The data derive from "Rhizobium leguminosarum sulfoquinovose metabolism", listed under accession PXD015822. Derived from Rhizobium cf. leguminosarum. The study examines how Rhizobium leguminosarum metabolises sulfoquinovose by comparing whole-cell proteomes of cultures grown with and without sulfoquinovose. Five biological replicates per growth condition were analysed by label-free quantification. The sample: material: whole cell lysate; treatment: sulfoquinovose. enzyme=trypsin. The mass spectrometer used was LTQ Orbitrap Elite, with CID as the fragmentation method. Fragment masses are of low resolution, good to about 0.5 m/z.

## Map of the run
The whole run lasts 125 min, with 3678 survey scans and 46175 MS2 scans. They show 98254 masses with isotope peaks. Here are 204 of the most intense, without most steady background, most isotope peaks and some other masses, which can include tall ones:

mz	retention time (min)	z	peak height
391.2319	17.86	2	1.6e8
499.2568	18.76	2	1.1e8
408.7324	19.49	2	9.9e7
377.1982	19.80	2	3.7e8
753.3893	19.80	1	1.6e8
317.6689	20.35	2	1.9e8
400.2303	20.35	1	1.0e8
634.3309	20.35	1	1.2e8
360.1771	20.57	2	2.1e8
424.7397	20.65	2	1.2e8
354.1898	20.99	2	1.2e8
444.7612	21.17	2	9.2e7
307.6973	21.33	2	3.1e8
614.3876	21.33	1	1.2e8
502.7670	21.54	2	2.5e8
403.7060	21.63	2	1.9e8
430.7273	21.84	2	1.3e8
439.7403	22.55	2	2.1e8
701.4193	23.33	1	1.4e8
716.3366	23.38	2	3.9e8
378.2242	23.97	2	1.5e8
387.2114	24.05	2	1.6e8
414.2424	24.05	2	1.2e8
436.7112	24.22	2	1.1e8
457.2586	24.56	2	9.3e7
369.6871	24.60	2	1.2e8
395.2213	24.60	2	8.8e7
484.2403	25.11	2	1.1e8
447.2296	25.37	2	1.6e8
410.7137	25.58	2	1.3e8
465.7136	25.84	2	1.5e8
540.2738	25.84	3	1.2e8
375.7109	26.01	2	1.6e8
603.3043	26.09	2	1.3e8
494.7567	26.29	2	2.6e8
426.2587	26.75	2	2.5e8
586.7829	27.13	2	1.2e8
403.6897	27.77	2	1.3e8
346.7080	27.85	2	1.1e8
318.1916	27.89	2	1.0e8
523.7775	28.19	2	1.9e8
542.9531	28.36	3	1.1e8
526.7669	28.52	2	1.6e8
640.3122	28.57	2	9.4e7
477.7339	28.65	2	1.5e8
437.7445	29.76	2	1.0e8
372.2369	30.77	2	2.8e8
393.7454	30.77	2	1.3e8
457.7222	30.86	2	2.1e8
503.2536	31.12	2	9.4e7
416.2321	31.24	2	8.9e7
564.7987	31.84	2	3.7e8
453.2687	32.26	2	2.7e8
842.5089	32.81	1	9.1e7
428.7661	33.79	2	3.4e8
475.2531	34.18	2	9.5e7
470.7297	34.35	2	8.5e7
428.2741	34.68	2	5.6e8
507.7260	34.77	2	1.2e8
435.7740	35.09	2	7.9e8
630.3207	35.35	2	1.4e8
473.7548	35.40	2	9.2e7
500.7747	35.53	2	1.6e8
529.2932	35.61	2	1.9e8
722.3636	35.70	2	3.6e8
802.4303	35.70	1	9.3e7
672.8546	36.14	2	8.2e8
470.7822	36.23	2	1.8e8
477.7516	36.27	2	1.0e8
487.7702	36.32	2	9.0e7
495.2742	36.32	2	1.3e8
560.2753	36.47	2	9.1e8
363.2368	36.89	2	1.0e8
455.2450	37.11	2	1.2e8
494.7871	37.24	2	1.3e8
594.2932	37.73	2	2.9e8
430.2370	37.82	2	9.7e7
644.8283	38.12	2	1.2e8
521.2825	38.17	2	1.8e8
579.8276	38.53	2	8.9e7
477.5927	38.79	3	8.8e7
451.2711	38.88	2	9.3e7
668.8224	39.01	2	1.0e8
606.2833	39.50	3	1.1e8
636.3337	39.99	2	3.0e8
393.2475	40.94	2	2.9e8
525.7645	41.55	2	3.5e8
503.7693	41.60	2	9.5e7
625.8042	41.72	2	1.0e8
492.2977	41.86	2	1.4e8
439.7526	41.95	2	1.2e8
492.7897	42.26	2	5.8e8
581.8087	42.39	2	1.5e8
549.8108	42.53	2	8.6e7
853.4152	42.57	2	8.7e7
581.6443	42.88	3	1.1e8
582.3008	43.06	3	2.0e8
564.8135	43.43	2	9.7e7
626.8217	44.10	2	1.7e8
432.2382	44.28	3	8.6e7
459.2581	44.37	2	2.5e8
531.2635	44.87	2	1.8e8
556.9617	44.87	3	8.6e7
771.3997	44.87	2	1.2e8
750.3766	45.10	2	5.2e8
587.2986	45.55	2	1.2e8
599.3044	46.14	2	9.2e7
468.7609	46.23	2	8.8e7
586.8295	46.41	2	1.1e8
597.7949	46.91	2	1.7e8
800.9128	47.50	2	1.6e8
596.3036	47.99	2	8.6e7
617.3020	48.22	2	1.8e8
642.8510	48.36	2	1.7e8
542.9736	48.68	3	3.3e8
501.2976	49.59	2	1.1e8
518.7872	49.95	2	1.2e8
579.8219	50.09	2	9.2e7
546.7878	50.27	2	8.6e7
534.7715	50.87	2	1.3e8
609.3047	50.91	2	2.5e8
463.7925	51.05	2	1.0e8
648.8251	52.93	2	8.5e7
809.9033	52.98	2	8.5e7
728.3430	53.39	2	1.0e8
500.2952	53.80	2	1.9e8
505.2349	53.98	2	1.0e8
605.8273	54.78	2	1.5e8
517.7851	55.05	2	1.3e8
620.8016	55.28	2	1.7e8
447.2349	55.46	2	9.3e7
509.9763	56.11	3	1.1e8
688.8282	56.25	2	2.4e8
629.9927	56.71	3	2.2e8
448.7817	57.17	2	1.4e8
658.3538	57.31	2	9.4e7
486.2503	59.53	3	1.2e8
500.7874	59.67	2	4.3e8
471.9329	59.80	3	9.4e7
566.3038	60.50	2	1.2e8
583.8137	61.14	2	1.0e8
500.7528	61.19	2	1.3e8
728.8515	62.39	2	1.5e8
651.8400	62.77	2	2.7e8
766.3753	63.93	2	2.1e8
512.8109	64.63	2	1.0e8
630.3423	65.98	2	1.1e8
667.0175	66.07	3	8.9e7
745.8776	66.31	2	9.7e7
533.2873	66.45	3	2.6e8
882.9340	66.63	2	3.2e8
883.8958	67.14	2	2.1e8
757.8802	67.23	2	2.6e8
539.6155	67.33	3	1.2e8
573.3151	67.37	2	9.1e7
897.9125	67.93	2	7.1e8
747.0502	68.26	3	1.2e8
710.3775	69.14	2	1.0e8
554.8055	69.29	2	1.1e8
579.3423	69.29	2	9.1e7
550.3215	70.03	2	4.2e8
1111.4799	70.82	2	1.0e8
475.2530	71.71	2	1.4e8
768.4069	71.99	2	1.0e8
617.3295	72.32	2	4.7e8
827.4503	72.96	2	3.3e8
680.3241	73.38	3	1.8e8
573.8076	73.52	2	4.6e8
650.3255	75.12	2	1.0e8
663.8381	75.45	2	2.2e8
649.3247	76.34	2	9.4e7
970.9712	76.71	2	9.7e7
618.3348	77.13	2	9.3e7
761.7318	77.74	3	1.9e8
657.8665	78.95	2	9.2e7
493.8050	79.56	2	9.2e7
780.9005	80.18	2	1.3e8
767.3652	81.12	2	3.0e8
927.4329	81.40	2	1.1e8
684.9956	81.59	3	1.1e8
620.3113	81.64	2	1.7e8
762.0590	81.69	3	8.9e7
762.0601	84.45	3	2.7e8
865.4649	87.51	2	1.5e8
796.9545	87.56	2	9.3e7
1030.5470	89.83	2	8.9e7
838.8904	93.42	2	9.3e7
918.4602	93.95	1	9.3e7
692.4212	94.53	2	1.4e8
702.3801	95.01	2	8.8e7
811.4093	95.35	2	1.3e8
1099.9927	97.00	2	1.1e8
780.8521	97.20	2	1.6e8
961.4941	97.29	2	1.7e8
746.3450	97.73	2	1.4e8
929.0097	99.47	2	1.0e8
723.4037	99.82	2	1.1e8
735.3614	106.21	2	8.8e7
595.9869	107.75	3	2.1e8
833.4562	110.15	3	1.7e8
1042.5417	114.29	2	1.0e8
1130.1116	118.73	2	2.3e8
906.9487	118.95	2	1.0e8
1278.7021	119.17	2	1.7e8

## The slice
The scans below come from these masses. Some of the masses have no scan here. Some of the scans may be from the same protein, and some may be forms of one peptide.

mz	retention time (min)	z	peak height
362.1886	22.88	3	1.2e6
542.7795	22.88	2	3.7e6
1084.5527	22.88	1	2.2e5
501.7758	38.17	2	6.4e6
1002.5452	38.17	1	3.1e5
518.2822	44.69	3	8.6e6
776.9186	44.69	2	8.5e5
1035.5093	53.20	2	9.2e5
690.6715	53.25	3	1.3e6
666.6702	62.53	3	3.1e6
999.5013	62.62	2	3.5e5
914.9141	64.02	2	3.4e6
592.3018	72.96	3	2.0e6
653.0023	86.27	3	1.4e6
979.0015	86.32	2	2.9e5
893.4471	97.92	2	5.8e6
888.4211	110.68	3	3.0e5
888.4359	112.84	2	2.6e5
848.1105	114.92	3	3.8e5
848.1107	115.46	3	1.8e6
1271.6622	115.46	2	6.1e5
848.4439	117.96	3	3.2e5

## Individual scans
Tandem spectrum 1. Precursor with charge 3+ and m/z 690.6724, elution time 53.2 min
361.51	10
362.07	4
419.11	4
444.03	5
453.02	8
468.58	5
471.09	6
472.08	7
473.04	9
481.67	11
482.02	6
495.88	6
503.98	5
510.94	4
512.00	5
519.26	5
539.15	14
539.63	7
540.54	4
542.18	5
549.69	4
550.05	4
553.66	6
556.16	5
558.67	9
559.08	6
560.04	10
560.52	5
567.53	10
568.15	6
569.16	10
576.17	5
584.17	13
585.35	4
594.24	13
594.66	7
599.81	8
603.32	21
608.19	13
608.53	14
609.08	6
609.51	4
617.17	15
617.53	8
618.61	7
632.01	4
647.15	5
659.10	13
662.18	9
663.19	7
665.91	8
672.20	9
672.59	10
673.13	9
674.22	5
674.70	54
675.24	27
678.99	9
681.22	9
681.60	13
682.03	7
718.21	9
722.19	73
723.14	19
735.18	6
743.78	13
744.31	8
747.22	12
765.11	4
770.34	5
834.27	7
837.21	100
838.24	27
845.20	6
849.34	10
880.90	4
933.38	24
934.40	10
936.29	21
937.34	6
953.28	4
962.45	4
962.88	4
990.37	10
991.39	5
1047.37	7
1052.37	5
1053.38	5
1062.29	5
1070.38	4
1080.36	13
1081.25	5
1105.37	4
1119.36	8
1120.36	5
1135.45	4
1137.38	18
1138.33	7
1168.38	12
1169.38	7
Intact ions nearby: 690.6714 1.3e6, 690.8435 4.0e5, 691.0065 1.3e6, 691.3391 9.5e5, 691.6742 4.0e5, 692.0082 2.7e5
Ion assignments: y6 722.19; y6^2 361.51; y7 +D 837.21; y8 +V 936.29; y10 +GS 1080.36; y11 +G 1137.38; y11^2 569.16; y13^2 +SV 662.18; y14^2 +Y 743.78; b4 471.09; b5 +I 584.17; b6 +Y 747.22; b7 +S 834.27; b8 +V 933.38; b9 +G 990.37; b10 +G 1047.37; b11^2 +S 567.53; b12^2 +V 617.17; b13^2 +D 674.70; b11-H2O^2 558.67; b12-H2O^2 or y5-NH3 608.19; b5 M+1 585.35; y7 M+1 838.24; b8 M+1 934.40; y8 M+1 937.34; b9 M+1 991.39; y10 M+1 1081.25; y11 M+1 1138.33
Hits:
#1 LKDNIYSVGGSVDPEDAYK, confident
From: M3 family metallopeptidase (HLI17_23280, A0A7Y2W7X3, Rhizobium laguerreae)

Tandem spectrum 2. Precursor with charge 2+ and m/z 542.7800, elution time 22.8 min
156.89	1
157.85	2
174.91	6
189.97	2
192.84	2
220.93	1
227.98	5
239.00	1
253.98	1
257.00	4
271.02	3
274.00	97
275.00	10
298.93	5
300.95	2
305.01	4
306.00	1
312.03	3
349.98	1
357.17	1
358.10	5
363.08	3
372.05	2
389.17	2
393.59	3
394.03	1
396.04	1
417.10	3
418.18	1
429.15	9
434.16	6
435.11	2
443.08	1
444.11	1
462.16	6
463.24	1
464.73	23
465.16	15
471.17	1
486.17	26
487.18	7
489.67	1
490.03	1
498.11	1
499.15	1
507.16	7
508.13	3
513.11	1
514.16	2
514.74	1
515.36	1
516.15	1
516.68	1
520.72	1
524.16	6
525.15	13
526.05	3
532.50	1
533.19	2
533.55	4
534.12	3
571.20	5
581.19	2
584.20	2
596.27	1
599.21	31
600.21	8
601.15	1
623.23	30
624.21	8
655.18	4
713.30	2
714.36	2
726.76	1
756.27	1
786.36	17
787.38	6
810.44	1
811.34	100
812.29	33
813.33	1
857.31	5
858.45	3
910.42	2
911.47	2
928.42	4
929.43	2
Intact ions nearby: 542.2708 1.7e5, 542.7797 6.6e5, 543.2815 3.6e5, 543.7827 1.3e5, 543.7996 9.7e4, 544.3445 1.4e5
Ion assignments: y1 +R 174.91; y2 +V 274.00; y4 +PD 486.17; y5 +H 623.23; y5^2 312.03; y6 +Y 786.36; y6^2 393.59; y7 +A 857.31; y7^2 429.15; y8 +A 928.42; y8^2 464.73; b3 +GVA 227.98; b4 +A 298.93; b5 +Y 462.16; b6 +H 599.21; b8 +PD 811.34; y2-NH3 257.00; b6-H2O 581.19; a4 271.02; a5 434.16; a6 571.20; b5 M+1 463.24; y4 M+1 487.18; b6 M+1 600.21; y5 M+1 624.21; y6 M+1 787.38; b8 M+1 812.29; y7 M+1 858.45; y8 M+1 929.43
Hits:
#1 GVAAYHPDVR, confident
From: M3 family metallopeptidase (HLI17_23280, A0A7Y2W7X3, Rhizobium laguerreae)

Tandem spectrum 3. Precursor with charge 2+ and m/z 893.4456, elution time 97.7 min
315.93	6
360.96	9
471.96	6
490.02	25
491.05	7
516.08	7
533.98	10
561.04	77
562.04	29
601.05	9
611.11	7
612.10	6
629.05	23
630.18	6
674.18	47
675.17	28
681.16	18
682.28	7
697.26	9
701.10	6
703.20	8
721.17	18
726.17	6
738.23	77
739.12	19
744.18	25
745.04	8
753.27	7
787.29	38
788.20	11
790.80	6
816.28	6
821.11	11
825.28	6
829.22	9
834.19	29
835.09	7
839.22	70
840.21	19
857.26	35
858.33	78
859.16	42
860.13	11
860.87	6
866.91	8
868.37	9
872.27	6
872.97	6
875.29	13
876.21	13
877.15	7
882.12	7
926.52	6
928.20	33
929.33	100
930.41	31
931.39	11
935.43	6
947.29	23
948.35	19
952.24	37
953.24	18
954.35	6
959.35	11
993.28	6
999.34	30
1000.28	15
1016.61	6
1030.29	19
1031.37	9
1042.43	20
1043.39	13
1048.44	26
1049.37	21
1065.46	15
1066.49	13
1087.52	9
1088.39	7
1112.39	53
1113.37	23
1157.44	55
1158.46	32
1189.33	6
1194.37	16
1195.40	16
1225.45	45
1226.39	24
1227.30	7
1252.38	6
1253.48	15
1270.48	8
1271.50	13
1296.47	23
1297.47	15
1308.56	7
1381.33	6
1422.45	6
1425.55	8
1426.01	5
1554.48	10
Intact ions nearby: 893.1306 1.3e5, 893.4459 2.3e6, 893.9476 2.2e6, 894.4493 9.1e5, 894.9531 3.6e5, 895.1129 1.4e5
Ion assignments: y3 +EGR 360.96; y4 +E 490.02; y5 +A 561.04; y6 +I 674.18; y7 +L 787.29; y8 +A 858.33; y9 +A 929.33; y10 +I 1042.43; y11 +D 1157.44; y12 +I 1270.48; b5 516.08; b6 +I 629.05; b7 +D 744.18; b8 +I 857.26; b9 +A 928.20; b10 +A 999.34; b11 +L 1112.39; b12 +I 1225.45; b13 +A 1296.47; b14 +E 1425.55; b15 +E 1554.48; y12-NH3 1253.48; b6-H2O 611.11; b7-H2O 726.17; b8-H2O 839.22; a6 601.05; y15^2 or a8 829.22; y4 M+1 491.05; y5 M+1 562.04; b6 M+1 630.18; b7 M+1 745.04; y7 M+1 788.20; b8-H2O M+1 840.21; y8 M+1 859.16; y9 M+1 930.41; b10 M+1 1000.28; y10 M+1 1043.39; b11 M+1 1113.37; y11 M+1 1158.46; b12 M+1 1226.39; b13 M+1 1297.47
Hits:
#1 AGEEEIDIAALIAEEGR, confident
From: M3 family metallopeptidase (HLI17_23280, A0A7Y2W7X3, Rhizobium laguerreae)

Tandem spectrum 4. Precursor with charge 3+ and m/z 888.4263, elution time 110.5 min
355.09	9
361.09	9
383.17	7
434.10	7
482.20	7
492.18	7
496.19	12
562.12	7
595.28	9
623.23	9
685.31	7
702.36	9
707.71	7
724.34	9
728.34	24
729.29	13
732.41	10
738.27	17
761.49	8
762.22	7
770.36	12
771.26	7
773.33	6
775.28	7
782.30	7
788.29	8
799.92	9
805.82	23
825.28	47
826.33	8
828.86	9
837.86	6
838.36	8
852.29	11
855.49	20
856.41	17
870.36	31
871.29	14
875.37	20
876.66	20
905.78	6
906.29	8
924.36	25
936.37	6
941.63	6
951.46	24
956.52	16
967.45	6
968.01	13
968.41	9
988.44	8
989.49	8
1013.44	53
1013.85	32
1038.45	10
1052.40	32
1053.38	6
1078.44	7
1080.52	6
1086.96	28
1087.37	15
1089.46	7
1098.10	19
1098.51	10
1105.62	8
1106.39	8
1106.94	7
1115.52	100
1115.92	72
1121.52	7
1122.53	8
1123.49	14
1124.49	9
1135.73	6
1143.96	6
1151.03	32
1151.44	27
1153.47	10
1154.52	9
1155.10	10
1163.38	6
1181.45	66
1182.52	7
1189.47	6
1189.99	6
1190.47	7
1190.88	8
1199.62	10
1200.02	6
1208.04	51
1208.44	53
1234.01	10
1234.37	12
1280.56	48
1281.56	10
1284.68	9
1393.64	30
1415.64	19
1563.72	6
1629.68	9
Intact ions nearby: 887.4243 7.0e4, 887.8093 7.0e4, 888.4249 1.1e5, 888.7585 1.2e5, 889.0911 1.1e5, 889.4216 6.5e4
Ion assignments: y9 1089.46; y16^2 906.29; y17^2 +T 956.52; y18^2 +N 1013.44; y19^2 +F 1086.96; y20^2 +G 1115.52; y21^2 +A 1151.03; y22^2 +N 1208.44; y22^3 805.82; b4 434.10; b15^2 788.29; b18^2 +LVD 951.46; b20^2 +MA 1052.40; a7 724.34
Hits:
#1 TFNAGFNTVEFTSSALVDMAFHTR, fairly confident
From: M3 family metallopeptidase (HLI17_23280, A0A7Y2W7X3, Rhizobium laguerreae)

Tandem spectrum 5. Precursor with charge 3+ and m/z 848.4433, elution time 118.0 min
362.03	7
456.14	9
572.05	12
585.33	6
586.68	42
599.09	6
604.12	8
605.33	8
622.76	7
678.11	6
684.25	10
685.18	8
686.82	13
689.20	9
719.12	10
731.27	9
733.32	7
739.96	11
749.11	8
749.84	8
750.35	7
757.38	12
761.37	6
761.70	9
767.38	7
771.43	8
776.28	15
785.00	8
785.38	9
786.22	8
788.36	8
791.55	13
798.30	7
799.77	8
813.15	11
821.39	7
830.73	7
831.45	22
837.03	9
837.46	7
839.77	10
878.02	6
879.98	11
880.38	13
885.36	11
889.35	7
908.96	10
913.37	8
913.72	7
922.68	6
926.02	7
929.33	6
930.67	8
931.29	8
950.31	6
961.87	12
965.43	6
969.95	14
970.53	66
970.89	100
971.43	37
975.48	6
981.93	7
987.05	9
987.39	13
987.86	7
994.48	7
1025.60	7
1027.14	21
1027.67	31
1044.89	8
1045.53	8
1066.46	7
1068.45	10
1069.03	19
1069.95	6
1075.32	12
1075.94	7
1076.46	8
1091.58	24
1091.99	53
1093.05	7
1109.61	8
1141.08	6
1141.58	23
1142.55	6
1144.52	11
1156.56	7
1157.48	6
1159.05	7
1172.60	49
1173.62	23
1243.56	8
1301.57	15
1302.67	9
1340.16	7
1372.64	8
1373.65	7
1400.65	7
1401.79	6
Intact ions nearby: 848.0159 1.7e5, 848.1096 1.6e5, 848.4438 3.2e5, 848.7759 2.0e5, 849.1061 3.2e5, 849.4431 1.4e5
Ion assignments: y5 585.33; y6 +V 684.25; y7 +T 785.38; y12^2 757.38; y16^2 970.89; y17^2 +L 1027.14; y18^2 +E 1091.99; y19^2 +V 1141.58; b3 +DFV 362.03; b7 788.36; b14^2 879.98; b15^2 +T 930.67; y7-H2O 767.38
Hits:
#1 DFVELPSQ(deam)LYEHWLTVPDILK, fairly confident
From: M3 family metallopeptidase (HLI17_23280, A0A7Y2W7X3, Rhizobium laguerreae)

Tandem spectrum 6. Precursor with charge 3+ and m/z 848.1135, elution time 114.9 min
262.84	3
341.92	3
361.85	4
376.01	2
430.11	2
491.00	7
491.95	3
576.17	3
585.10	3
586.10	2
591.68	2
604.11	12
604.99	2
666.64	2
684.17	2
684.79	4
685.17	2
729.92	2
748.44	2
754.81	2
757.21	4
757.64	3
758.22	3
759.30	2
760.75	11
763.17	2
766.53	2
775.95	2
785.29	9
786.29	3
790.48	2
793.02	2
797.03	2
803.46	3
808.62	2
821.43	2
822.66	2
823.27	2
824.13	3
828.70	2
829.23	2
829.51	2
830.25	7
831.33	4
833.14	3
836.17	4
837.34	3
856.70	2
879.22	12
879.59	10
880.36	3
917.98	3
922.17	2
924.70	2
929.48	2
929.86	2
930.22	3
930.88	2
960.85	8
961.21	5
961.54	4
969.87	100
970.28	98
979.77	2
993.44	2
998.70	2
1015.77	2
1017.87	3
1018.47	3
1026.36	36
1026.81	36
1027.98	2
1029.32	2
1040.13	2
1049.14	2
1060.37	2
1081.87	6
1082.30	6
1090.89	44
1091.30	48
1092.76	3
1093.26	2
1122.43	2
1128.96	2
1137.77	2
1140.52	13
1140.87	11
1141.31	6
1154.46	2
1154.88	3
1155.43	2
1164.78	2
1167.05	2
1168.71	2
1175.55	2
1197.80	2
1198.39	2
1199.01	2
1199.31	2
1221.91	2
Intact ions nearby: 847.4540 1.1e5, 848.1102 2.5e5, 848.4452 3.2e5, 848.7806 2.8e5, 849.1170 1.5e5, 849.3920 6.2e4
Compared with scan 5, this peptide measures about 0.99 Da lighter. Shared peaks include that scan's y5, y6, y7 and y12^2.
Ion assignments: y5 585.10; y6 +V 684.17; y7 +T 785.29; y12^2 757.21; y16^2 969.87; y17^2 +L 1026.36; y18^2 +E 1091.30; y19^2 +V 1140.52; y19^3 760.75; b2 +DF 262.84; b4 +VE 491.00; b5 +L 604.11; b9 1029.32; b12^2 +YEH 729.92; b14^2 +WL 879.22; b15^2 +T 929.86; b4 M+1 491.95; b5 M+1 604.99; y7 M+1 786.29
Hits:
#1 DFVELPSQLYEHWLTVPDILK, confident
From: M3 family metallopeptidase (HLI17_23280, A0A7Y2W7X3, Rhizobium laguerreae)

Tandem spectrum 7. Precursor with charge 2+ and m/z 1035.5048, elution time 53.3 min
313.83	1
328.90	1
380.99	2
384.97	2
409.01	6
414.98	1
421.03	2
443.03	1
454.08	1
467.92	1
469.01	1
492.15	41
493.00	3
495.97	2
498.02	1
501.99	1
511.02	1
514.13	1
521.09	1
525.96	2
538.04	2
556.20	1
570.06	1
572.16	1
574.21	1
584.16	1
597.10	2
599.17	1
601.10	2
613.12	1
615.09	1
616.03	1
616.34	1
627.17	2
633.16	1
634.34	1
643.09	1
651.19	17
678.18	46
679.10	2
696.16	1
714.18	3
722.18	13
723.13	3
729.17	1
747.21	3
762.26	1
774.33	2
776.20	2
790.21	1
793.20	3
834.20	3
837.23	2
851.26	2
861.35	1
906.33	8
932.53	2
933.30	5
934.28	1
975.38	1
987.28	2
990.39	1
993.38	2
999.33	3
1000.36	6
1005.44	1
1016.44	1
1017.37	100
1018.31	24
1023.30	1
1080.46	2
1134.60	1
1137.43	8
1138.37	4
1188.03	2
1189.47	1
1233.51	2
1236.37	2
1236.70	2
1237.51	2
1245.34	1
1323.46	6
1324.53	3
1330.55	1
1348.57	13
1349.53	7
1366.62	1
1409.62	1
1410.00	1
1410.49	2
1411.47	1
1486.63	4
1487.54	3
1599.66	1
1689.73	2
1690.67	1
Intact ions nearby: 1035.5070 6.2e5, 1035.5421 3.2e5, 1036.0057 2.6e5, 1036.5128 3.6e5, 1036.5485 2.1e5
The same neutral mass as scan 1, at another charge and at about the same time. The peaks in common include scan 1's b6, b7, b8, y6, y10 and y11.
Ion assignments: y6 722.18; y10 1080.46; y11 +G 1137.43; y12 +V 1236.37; y13 +S 1323.46; y14 +Y 1486.63; b6 747.21; b7 +S 834.20; b8 +V 933.30; b13 1348.57; y17-H2O^2 or y17-NH3^2 906.33; y6 M+1 723.13; b8 M+1 934.28; y11 M+1 1138.37; y13 M+1 1324.53; b13 M+1 1349.53; y14 M+1 1487.54
Hits:
#1 LKDNIYSVGGSVDPEDAYK, confident
From: M3 family metallopeptidase (HLI17_23280, A0A7Y2W7X3, Rhizobium laguerreae)

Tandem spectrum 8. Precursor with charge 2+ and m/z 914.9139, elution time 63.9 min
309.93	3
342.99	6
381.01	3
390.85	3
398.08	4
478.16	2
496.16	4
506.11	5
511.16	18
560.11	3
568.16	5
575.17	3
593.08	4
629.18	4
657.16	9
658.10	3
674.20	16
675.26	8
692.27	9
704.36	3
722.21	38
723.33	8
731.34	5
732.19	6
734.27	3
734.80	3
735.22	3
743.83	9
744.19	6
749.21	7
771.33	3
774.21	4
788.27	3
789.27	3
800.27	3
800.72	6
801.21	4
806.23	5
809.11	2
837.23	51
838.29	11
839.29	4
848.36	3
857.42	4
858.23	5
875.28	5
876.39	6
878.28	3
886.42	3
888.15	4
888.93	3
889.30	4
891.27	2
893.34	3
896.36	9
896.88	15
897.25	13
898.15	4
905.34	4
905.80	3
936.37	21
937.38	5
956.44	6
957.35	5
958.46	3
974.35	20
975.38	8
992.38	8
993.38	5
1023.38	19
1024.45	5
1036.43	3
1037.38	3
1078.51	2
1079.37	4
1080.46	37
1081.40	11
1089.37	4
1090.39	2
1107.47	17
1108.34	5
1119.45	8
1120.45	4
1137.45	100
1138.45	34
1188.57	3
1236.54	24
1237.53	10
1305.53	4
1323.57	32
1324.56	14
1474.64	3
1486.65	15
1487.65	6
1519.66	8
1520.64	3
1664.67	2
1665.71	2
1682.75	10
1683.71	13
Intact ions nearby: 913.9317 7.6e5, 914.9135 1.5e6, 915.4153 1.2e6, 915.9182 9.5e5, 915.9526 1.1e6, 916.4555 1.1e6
Compared with scan 7, this peptide measures about 241.18 Da lighter. The peaks in common include scan 7's y6, y10, y11, y12, y13 and y14. Moved by the same mass: scan 7's b6 to 506.11 (b4 here), b8 to 692.27 (b6 here), b13 to 1107.47 (b11 here).
Ion assignments: y4 496.16; y6 +PE 722.21; y7 +D 837.23; y8 +V 936.37; y9 +S 1023.38; y10 +G 1080.46; y11 +G 1137.45; y12 +V 1236.54; y13 +S 1323.57; y14 +Y 1486.65; y14^2 743.83; y16^2 +NI 857.42; b4 506.11; b6 +SV 692.27; b7 +G 749.21; b9 +GS 893.34; b10 +V 992.38; b11 +D 1107.47; b15 1519.66; b16 +Y 1682.75; y6-H2O 704.36; y11-H2O 1119.45; b5-H2O 575.17; b6-H2O 674.20; b7-H2O 731.34; b7-NH3 732.19; b8-H2O 788.27; b8-NH3 789.27; b9-H2O 875.28; b9-NH3 876.39; b10-H2O 974.35; b11-H2O 1089.37; b16-H2O 1664.67; y6 M+1 723.33; y7 M+1 838.29; y8 M+1 937.38; b10 M+1 993.38; y9 M+1 1024.45; y10 M+1 1081.40; b11 M+1 1108.34; y11 M+1 1138.45; y12 M+1 1237.53; y13 M+1 1324.56; y14 M+1 1487.65; b15 M+1 1520.64
Hits:
#1 DNIYSVGGSVDPEDAYK, confident
From: M3 family metallopeptidase (HLI17_23280, A0A7Y2W7X3, Rhizobium laguerreae)

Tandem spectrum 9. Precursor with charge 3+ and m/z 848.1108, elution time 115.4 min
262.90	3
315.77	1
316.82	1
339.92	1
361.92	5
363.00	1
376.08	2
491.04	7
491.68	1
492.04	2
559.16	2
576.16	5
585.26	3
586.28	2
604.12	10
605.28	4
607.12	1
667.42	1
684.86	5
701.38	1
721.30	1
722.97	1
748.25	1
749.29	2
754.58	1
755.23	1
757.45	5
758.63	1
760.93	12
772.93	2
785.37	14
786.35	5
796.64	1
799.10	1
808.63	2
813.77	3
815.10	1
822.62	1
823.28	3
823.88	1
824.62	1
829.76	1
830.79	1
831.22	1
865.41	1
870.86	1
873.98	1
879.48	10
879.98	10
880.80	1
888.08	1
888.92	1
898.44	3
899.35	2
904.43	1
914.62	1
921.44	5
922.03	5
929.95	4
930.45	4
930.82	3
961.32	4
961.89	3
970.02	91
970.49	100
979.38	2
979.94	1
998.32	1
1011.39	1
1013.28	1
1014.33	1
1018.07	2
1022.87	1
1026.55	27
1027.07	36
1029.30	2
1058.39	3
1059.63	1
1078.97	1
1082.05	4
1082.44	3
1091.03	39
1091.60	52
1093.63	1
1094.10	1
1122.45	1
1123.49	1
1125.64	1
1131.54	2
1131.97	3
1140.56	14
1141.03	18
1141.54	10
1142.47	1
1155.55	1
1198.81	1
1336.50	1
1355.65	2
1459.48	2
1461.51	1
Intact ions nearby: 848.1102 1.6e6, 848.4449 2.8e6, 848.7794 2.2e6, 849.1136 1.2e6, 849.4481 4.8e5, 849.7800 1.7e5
Same precursor as scan 6. The peaks in common include scan 6's b15^2, y5, y7, y12^2, y16^2, y17^2, y18^2 and y19^3.
Ion assignments: y5 585.26; y7 +TV 785.37; y8 +L 898.44; y12^2 757.45; y16^2 970.02; y17^2 +L 1026.55; y18^2 +E 1091.03; y19^2 +V 1141.03; y19^3 760.93; b2 +DF 262.90; b3 +V 361.92; b4 +E 491.04; b5 +L 604.12; b13^2 823.28; b14^2 +L 879.48; b15^2 +T 929.95; b16^2 +V 979.38; y18-H2O^2 1082.05; a5 576.16; b3 M+1 363.00; b5 M+1 605.28; y7 M+1 786.35; y8 M+1 899.35
Hits:
#1 DFVELPSQLYEHWLTVPDILK, confident
From: M3 family metallopeptidase (HLI17_23280, A0A7Y2W7X3, Rhizobium laguerreae)

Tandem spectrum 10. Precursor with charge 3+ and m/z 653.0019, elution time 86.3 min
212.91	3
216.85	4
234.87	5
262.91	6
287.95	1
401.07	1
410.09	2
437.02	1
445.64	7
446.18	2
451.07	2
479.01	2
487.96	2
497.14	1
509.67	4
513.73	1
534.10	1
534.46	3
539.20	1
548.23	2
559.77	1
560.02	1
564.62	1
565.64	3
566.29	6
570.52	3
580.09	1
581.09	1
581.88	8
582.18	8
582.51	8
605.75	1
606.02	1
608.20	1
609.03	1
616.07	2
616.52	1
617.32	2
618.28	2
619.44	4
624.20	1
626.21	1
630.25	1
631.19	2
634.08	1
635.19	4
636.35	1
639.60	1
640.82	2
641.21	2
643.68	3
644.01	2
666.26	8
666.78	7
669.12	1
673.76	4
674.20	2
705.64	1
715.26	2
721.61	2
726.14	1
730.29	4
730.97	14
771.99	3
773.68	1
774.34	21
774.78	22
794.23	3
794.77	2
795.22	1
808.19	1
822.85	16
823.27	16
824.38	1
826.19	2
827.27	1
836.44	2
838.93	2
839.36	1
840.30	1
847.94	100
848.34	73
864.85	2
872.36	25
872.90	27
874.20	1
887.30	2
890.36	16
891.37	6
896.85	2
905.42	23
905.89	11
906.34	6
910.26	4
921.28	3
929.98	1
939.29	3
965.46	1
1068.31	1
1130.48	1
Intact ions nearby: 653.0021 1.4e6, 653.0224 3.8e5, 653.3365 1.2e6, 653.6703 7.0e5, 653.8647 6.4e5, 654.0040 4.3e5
Ion assignments: y7 890.36; y9^2 +LK 566.29; y11^2 +AE 666.26; y12^2 +E 730.97; y13^2 +S 774.78; y14^2 +F 847.94; y15^2 +D 905.42; b2 +FD 262.91; b3 +F 410.09; b7 826.19; b8 +L 939.29; b9^2 +K 534.46; b10^2 +P 582.51; y7-H2O 872.36; b7 M+1 827.27; y7 M+1 891.37
Hits:
#1 FDFSEAELKPYLQLEK, confident
From: M3 family metallopeptidase (HLI17_23280, A0A7Y2W7X3, Rhizobium laguerreae)

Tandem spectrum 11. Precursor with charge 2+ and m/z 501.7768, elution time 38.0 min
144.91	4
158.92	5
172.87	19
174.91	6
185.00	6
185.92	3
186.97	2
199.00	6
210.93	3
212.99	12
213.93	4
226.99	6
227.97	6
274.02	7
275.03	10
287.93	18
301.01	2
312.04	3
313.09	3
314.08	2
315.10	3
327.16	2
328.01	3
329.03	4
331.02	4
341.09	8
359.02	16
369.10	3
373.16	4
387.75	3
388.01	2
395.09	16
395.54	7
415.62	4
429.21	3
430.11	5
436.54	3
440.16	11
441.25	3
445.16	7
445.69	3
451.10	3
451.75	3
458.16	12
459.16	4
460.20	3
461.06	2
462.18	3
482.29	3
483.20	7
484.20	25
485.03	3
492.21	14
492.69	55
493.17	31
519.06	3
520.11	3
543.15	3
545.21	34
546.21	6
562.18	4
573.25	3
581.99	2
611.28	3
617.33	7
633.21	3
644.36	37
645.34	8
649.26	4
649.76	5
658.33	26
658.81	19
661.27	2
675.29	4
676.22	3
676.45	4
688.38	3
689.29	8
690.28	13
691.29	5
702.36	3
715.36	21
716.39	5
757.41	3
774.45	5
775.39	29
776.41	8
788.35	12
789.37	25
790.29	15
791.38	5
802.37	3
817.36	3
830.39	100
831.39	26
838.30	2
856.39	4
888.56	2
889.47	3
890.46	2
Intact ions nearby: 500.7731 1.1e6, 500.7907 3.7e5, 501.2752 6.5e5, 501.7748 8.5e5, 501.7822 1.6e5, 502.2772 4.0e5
Ion assignments: y3 +LLK 373.16; y5 +N(deam)G 545.21; y6 +V 644.36; y7 +A 715.36; y8 +D 830.39; b2 +TA 172.87; b3 +D 287.93; b4 +A 359.02; b5 +V 458.16; b6 +N(deam) 573.25; b9 +GLL 856.39; b4-H2O 341.09; b5-H2O 440.16; b9-H2O 838.30; precursor-H2O^2 492.69; b5-H2O M+1 441.25; b5 M+1 459.16; y5 M+1 546.21; y6 M+1 645.34; y7 M+1 716.39; y8 M+1 831.39
Hits:
#1 TADAVN(deam)GLLK, confident
From: M3 family metallopeptidase (HLI17_23280, A0A7Y2W7X3, Rhizobium laguerreae)

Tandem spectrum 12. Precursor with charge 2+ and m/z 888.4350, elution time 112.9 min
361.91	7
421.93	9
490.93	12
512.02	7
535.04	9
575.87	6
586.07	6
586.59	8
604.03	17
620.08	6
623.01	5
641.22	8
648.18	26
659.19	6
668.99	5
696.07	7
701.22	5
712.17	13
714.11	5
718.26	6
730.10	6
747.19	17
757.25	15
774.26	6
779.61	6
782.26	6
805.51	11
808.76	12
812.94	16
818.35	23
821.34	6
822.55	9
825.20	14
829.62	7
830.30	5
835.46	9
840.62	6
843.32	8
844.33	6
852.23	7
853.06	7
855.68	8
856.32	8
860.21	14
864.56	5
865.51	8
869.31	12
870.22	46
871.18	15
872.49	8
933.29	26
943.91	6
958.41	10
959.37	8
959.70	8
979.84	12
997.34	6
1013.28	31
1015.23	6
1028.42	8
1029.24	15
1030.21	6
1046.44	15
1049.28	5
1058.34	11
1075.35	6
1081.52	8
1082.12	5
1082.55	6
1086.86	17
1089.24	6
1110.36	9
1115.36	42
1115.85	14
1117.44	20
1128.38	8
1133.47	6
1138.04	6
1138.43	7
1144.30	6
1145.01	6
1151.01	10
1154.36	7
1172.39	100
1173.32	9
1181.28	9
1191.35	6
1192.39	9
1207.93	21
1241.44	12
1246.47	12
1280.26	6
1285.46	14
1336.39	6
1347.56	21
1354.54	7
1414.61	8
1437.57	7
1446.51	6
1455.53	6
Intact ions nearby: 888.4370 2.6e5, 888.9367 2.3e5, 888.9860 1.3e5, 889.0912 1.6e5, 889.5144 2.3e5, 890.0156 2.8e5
Against scan 9, the neutral mass is about 766.46 Da lighter. Recurring here: that scan's b3, b4 and b5. Moved by the same mass, divided by the ion's charge: scan 9's y16^2 to 586.59 (y9^2 here).
Ion assignments: y5 747.19; y6 +L 860.21; y8 +SQ 1075.35; y9 +P 1172.39; y9^2 586.59; y10 +L 1285.46; y11 +E 1414.61; y12^2 +V 757.25; b3 +DFV 361.91; b4 +E 490.93; b5 +L 604.03; b6 +P 701.22; b9 +SQL 1029.24; b10 +Y 1192.39; y8-NH3 1058.34; y9-H2O 1154.36; b5-H2O 586.07; b9 M+1 1030.21; y9 M+1 1173.32
Hits:
#1 DFVELPSQLYEHWL, confident
From: M3 family metallopeptidase (HLI17_23280, A0A7Y2W7X3, Rhizobium laguerreae)

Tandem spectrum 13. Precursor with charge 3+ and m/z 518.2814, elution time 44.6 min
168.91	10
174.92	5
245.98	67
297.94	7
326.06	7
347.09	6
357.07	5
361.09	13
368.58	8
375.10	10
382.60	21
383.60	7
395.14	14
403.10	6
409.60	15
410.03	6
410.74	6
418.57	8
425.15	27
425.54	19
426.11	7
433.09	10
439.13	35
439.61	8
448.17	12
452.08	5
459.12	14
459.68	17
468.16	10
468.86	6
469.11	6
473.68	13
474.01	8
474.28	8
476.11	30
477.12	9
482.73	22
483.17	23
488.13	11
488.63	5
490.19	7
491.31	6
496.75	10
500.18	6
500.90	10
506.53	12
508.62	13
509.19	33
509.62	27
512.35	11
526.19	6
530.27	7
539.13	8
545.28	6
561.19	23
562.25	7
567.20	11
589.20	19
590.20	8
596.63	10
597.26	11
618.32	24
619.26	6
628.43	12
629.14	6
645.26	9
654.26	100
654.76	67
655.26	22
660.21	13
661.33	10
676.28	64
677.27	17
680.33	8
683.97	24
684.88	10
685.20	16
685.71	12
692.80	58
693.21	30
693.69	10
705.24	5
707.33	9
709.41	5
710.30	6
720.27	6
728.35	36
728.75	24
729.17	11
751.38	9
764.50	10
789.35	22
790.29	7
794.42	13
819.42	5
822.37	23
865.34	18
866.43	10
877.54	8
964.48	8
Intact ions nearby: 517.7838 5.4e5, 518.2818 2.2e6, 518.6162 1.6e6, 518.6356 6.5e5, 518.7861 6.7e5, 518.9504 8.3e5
Ion assignments: y1 +R 174.92; y2 +A 245.98; y3 +D 361.09; y4 +D 476.11; y5 +L 589.20; y6 +S 676.28; y7 +L 789.35; y7^2 395.14; y12^2 628.43; y13^2 +E 692.80; y14^2 +A 728.35; b3 +PAE 297.94; b5 +GK 483.17; b7^2 +PA 326.06; b8^2 +L 382.60; b9 +L 877.54; b9^2 439.13; b10 +S 964.48; b10^2 482.73; b12^2 +LD 597.26; b13^2 +D 654.26; y4-NH3 459.12; b11-H2O^2 530.27; precursor-H2O^3 512.35; y4 M+1 477.12; y5 M+1 590.20; y6 M+1 677.27; y7 M+1 790.29
Hits:
#1 PAEGKPALLSLDDAR, confident
From: M3 family metallopeptidase (HLI17_23280, A0A7Y2W7X3, Rhizobium laguerreae)

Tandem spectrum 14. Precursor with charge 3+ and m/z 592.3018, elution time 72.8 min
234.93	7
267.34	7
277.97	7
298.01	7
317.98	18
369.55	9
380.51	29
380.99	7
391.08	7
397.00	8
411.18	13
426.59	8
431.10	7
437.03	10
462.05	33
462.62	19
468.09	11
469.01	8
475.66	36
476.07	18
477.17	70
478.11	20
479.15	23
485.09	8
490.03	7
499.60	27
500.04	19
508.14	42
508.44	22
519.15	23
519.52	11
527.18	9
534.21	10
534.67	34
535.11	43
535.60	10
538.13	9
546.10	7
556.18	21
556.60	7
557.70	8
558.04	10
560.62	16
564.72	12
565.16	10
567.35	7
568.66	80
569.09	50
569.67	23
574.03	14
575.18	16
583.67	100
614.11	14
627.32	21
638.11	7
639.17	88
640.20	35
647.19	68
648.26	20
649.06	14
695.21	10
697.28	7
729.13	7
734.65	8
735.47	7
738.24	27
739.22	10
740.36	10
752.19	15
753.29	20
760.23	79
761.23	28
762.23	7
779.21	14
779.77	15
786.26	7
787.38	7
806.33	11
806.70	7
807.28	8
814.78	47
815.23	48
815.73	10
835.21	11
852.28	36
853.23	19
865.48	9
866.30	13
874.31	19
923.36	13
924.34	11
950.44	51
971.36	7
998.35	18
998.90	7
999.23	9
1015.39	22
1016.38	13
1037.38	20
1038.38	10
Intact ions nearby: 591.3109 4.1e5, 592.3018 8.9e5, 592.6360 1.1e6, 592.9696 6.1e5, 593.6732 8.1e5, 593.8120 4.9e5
Ion assignments: y4 479.15; y5 +C(cam) 639.17; y6 +V 738.24; y6^2 369.55; y7 +N 852.28; y7^2 426.59; y8 +Y 1015.39; y8^2 508.14; y9^2 +I 564.72; b4 437.03; b5 +P 534.21; b6 +I 647.19; b7 +I 760.23; b8 +Y 923.36; b8^2 462.05; b9 +N 1037.38; b9^2 519.15; b10^2 +V 568.66; b13^2 +C(cam)NF 779.77; b14^2 +A 815.23; y8-NH3 998.35; y5 M+1 640.20; b6 M+1 648.26; y6 M+1 739.22; b7 M+1 761.23; y7 M+1 853.23; y8 M+1 1016.38; b9 M+1 1038.38
Hits:
#1 HGELPIIYNVC(cam)NFAK, confident
From: M3 family metallopeptidase (HLI17_23280, A0A7Y2W7X3, Rhizobium laguerreae)

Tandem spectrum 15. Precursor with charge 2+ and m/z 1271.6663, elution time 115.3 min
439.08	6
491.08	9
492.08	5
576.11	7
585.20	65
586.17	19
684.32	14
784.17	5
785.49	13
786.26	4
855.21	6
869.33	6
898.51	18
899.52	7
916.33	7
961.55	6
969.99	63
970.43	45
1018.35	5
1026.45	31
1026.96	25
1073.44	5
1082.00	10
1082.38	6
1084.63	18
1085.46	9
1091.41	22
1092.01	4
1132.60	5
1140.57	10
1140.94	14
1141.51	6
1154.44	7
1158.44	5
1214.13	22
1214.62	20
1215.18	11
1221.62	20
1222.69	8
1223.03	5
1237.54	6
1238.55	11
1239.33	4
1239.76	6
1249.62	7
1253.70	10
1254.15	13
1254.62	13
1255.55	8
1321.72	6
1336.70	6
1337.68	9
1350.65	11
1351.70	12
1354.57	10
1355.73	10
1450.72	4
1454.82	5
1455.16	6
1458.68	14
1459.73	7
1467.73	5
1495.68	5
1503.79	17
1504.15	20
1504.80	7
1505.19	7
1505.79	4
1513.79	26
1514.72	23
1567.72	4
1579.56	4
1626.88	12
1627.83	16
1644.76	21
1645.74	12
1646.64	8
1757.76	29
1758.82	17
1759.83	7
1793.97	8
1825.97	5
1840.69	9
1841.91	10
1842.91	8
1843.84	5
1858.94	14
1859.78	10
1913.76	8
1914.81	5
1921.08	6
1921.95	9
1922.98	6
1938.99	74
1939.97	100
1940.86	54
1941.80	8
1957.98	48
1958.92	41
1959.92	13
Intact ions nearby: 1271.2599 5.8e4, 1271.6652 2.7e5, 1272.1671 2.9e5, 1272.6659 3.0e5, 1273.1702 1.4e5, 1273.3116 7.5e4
Same neutral mass as scan 6, in a different charge state and at about the same time. Shared peaks include scan 6's b4, y5, y6, y7, y16^2, y17^2 and y19^2.
Ion assignments: y5 585.20; y6 +V 684.32; y7 +T 785.49; y8 +L 898.51; y9 +W 1084.63; y10 +H 1221.62; y11 +E 1350.65; y12 +Y 1513.79; y13 +L 1626.88; y15 +SQ 1841.91; y16 +P 1938.99; y16^2 969.99; y17^2 +L 1026.45; y19^2 +VE 1140.57; y20^2 +F 1214.13; b4 491.08; b8 916.33; b11 +LYE 1321.72; b12 +H 1458.68; b13 +W 1644.76; b14 +L 1757.76; b15 +T 1858.94; b16 +V 1957.98; y12-H2O 1495.68; y16-H2O 1921.08; y16-NH3 1921.95; y18-H2O^2 1082.00; b16-H2O 1939.97; y9 M+1 1085.46; y10 M+1 1222.69; y11 M+1 1351.70; b12 M+1 1459.73; y12 M+1 1514.72; b13 M+1 1645.74; b14 M+1 1758.82; y15 M+1 1842.91; b15 M+1 1859.78; y16-NH3 M+1 1922.98; b16-H2O M+1 1940.86; b16 M+1 1958.92
Hits:
#1 DFVELPSQLYEHWLTVPDILK, confident
From: M3 family metallopeptidase (HLI17_23280, A0A7Y2W7X3, Rhizobium laguerreae)

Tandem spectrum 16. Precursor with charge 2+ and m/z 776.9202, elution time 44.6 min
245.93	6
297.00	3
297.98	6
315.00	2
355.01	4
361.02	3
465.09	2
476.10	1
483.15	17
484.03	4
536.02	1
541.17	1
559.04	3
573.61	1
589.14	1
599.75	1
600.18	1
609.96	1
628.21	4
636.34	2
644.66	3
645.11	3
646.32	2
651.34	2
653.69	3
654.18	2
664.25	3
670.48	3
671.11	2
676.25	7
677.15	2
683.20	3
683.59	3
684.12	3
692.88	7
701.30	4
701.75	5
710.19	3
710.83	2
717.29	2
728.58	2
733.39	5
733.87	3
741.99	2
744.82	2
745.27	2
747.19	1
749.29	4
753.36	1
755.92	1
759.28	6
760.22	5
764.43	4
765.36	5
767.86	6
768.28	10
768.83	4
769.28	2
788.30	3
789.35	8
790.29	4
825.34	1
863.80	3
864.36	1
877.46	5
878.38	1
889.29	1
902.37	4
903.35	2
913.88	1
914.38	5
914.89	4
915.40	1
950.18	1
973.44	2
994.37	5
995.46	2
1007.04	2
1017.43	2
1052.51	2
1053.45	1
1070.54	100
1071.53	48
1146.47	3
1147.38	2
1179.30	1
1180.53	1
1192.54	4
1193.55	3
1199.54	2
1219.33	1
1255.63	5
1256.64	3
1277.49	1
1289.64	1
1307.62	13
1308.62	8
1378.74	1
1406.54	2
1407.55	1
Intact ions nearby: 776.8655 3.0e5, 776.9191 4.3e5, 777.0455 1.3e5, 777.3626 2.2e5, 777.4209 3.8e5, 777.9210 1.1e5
Same neutral mass as scan 13, in a different charge state and at about the same time. The peaks in common include scan 13's b3, b5, b9, y3, y6, y7 and y13^2.
Ion assignments: y3 +DAR 361.02; y6 +SLD 676.25; y7 +L 789.35; y8 +L 902.37; y10 +PA 1070.54; y12 +GK 1255.63; y13^2 +E 692.88; b3 +PAE 297.98; b4 +G 355.01; b5 +K 483.15; b8 +PAL 764.43; b9 +L 877.46; b12 +SLD 1192.54; b13 +D 1307.62; b5-H2O 465.09; precursor-H2O^2 767.86; b5 M+1 484.03; y6 M+1 677.15; y7 M+1 790.29; b9 M+1 878.38; y8 M+1 903.35; y10 M+1 1071.53; b12 M+1 1193.55; y12 M+1 1256.64; b13 M+1 1308.62
Hits:
#1 PAEGKPALLSLDDAR, confident
From: M3 family metallopeptidase (HLI17_23280, A0A7Y2W7X3, Rhizobium laguerreae)

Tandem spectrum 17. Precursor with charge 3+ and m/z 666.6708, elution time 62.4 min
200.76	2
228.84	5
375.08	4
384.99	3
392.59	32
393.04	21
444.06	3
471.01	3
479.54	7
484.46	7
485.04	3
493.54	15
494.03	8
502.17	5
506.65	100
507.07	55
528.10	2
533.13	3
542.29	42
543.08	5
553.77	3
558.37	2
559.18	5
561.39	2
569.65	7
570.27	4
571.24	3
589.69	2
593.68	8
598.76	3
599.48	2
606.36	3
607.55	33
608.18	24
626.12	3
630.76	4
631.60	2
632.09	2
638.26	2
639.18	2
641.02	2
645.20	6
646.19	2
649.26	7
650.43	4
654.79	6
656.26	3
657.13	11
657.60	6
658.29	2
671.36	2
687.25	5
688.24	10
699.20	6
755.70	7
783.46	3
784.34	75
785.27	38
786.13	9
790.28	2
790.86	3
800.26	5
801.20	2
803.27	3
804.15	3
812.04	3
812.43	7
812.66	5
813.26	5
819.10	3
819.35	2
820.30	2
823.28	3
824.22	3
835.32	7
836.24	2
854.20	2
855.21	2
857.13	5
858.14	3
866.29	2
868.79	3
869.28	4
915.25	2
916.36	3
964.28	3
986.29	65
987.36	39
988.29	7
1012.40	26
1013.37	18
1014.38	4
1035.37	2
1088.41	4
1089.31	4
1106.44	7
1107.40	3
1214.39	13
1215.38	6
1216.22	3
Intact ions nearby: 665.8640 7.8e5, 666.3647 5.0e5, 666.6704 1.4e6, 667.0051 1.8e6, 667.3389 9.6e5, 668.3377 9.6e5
Ion assignments: y3 +LDK 375.08; y5 +AL 559.18; y6 +Q 687.25; y7 +P 784.34; y7^2 392.59; y9 +PM 1012.40; y9^2 506.65; b5 570.27; b6 +E 699.20; b7 +T 800.26; b9 +GE 986.29; b9^2 493.54; b10^2 +P 542.29; b11 +M 1214.39; b11^2 607.55; y7 M+1 785.27; b7 M+1 801.20; b9 M+1 987.36; y9 M+1 1013.37; b11 M+1 1215.38
Hits:
#1 YAVHVETGEPMPQALLDK, confident
From: M3 family metallopeptidase (HLI17_23280, A0A7Y2W7X3, Rhizobium laguerreae)

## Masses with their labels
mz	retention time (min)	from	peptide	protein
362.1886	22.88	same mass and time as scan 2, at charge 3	GVAAYHPDVR	M3 family metallopeptidase (A0A7Y2W7X3)
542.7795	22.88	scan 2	GVAAYHPDVR	M3 family metallopeptidase (A0A7Y2W7X3)
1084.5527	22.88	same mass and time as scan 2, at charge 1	GVAAYHPDVR	M3 family metallopeptidase (A0A7Y2W7X3)
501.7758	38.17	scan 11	TADAVN(deam)GLLK	M3 family metallopeptidase (A0A7Y2W7X3)
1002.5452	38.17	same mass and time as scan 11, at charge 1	TADAVN(deam)GLLK	M3 family metallopeptidase (A0A7Y2W7X3)
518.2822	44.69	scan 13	PAEGKPALLSLDDAR	M3 family metallopeptidase (A0A7Y2W7X3)
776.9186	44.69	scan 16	PAEGKPALLSLDDAR	M3 family metallopeptidase (A0A7Y2W7X3)
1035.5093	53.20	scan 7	LKDNIYSVGGSVDPEDAYK	M3 family metallopeptidase (A0A7Y2W7X3)
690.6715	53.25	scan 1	LKDNIYSVGGSVDPEDAYK	M3 family metallopeptidase (A0A7Y2W7X3)
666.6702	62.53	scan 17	YAVHVETGEPMPQALLDK	M3 family metallopeptidase (A0A7Y2W7X3)
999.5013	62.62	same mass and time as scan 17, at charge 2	YAVHVETGEPMPQALLDK	M3 family metallopeptidase (A0A7Y2W7X3)
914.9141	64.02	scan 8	DNIYSVGGSVDPEDAYK	M3 family metallopeptidase (A0A7Y2W7X3)
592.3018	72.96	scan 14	HGELPIIYNVC(cam)NFAK	M3 family metallopeptidase (A0A7Y2W7X3)
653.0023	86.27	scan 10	FDFSEAELKPYLQLEK	M3 family metallopeptidase (A0A7Y2W7X3)
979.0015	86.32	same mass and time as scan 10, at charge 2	FDFSEAELKPYLQLEK	M3 family metallopeptidase (A0A7Y2W7X3)
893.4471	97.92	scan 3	AGEEEIDIAALIAEEGR	M3 family metallopeptidase (A0A7Y2W7X3)
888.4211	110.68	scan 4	TFNAGFNTVEFTSSALVDMAFHTR	M3 family metallopeptidase (A0A7Y2W7X3)
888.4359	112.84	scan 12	DFVELPSQLYEHWL	M3 family metallopeptidase (A0A7Y2W7X3)
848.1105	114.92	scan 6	DFVELPSQLYEHWLTVPDILK	M3 family metallopeptidase (A0A7Y2W7X3)
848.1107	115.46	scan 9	DFVELPSQLYEHWLTVPDILK	M3 family metallopeptidase (A0A7Y2W7X3)
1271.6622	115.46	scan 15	DFVELPSQLYEHWLTVPDILK	M3 family metallopeptidase (A0A7Y2W7X3)
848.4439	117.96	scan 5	DFVELPSQ(deam)LYEHWLTVPDILK	M3 family metallopeptidase (A0A7Y2W7X3)

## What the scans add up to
- Scans 1, 2, 3, 4, 5, 6, 7, 8, 9, 10, 11, 12, 13, 14, 15, 16 and 17: 12 peptides of M3 family metallopeptidase (HLI17_23280, A0A7Y2W7X3, Rhizobium laguerreae). These scans cover residues 296-305, 315-331, 352-367, 389-398, 445-474, 504-524, 526-543, 549-572 and 648-666 of its 695 residues.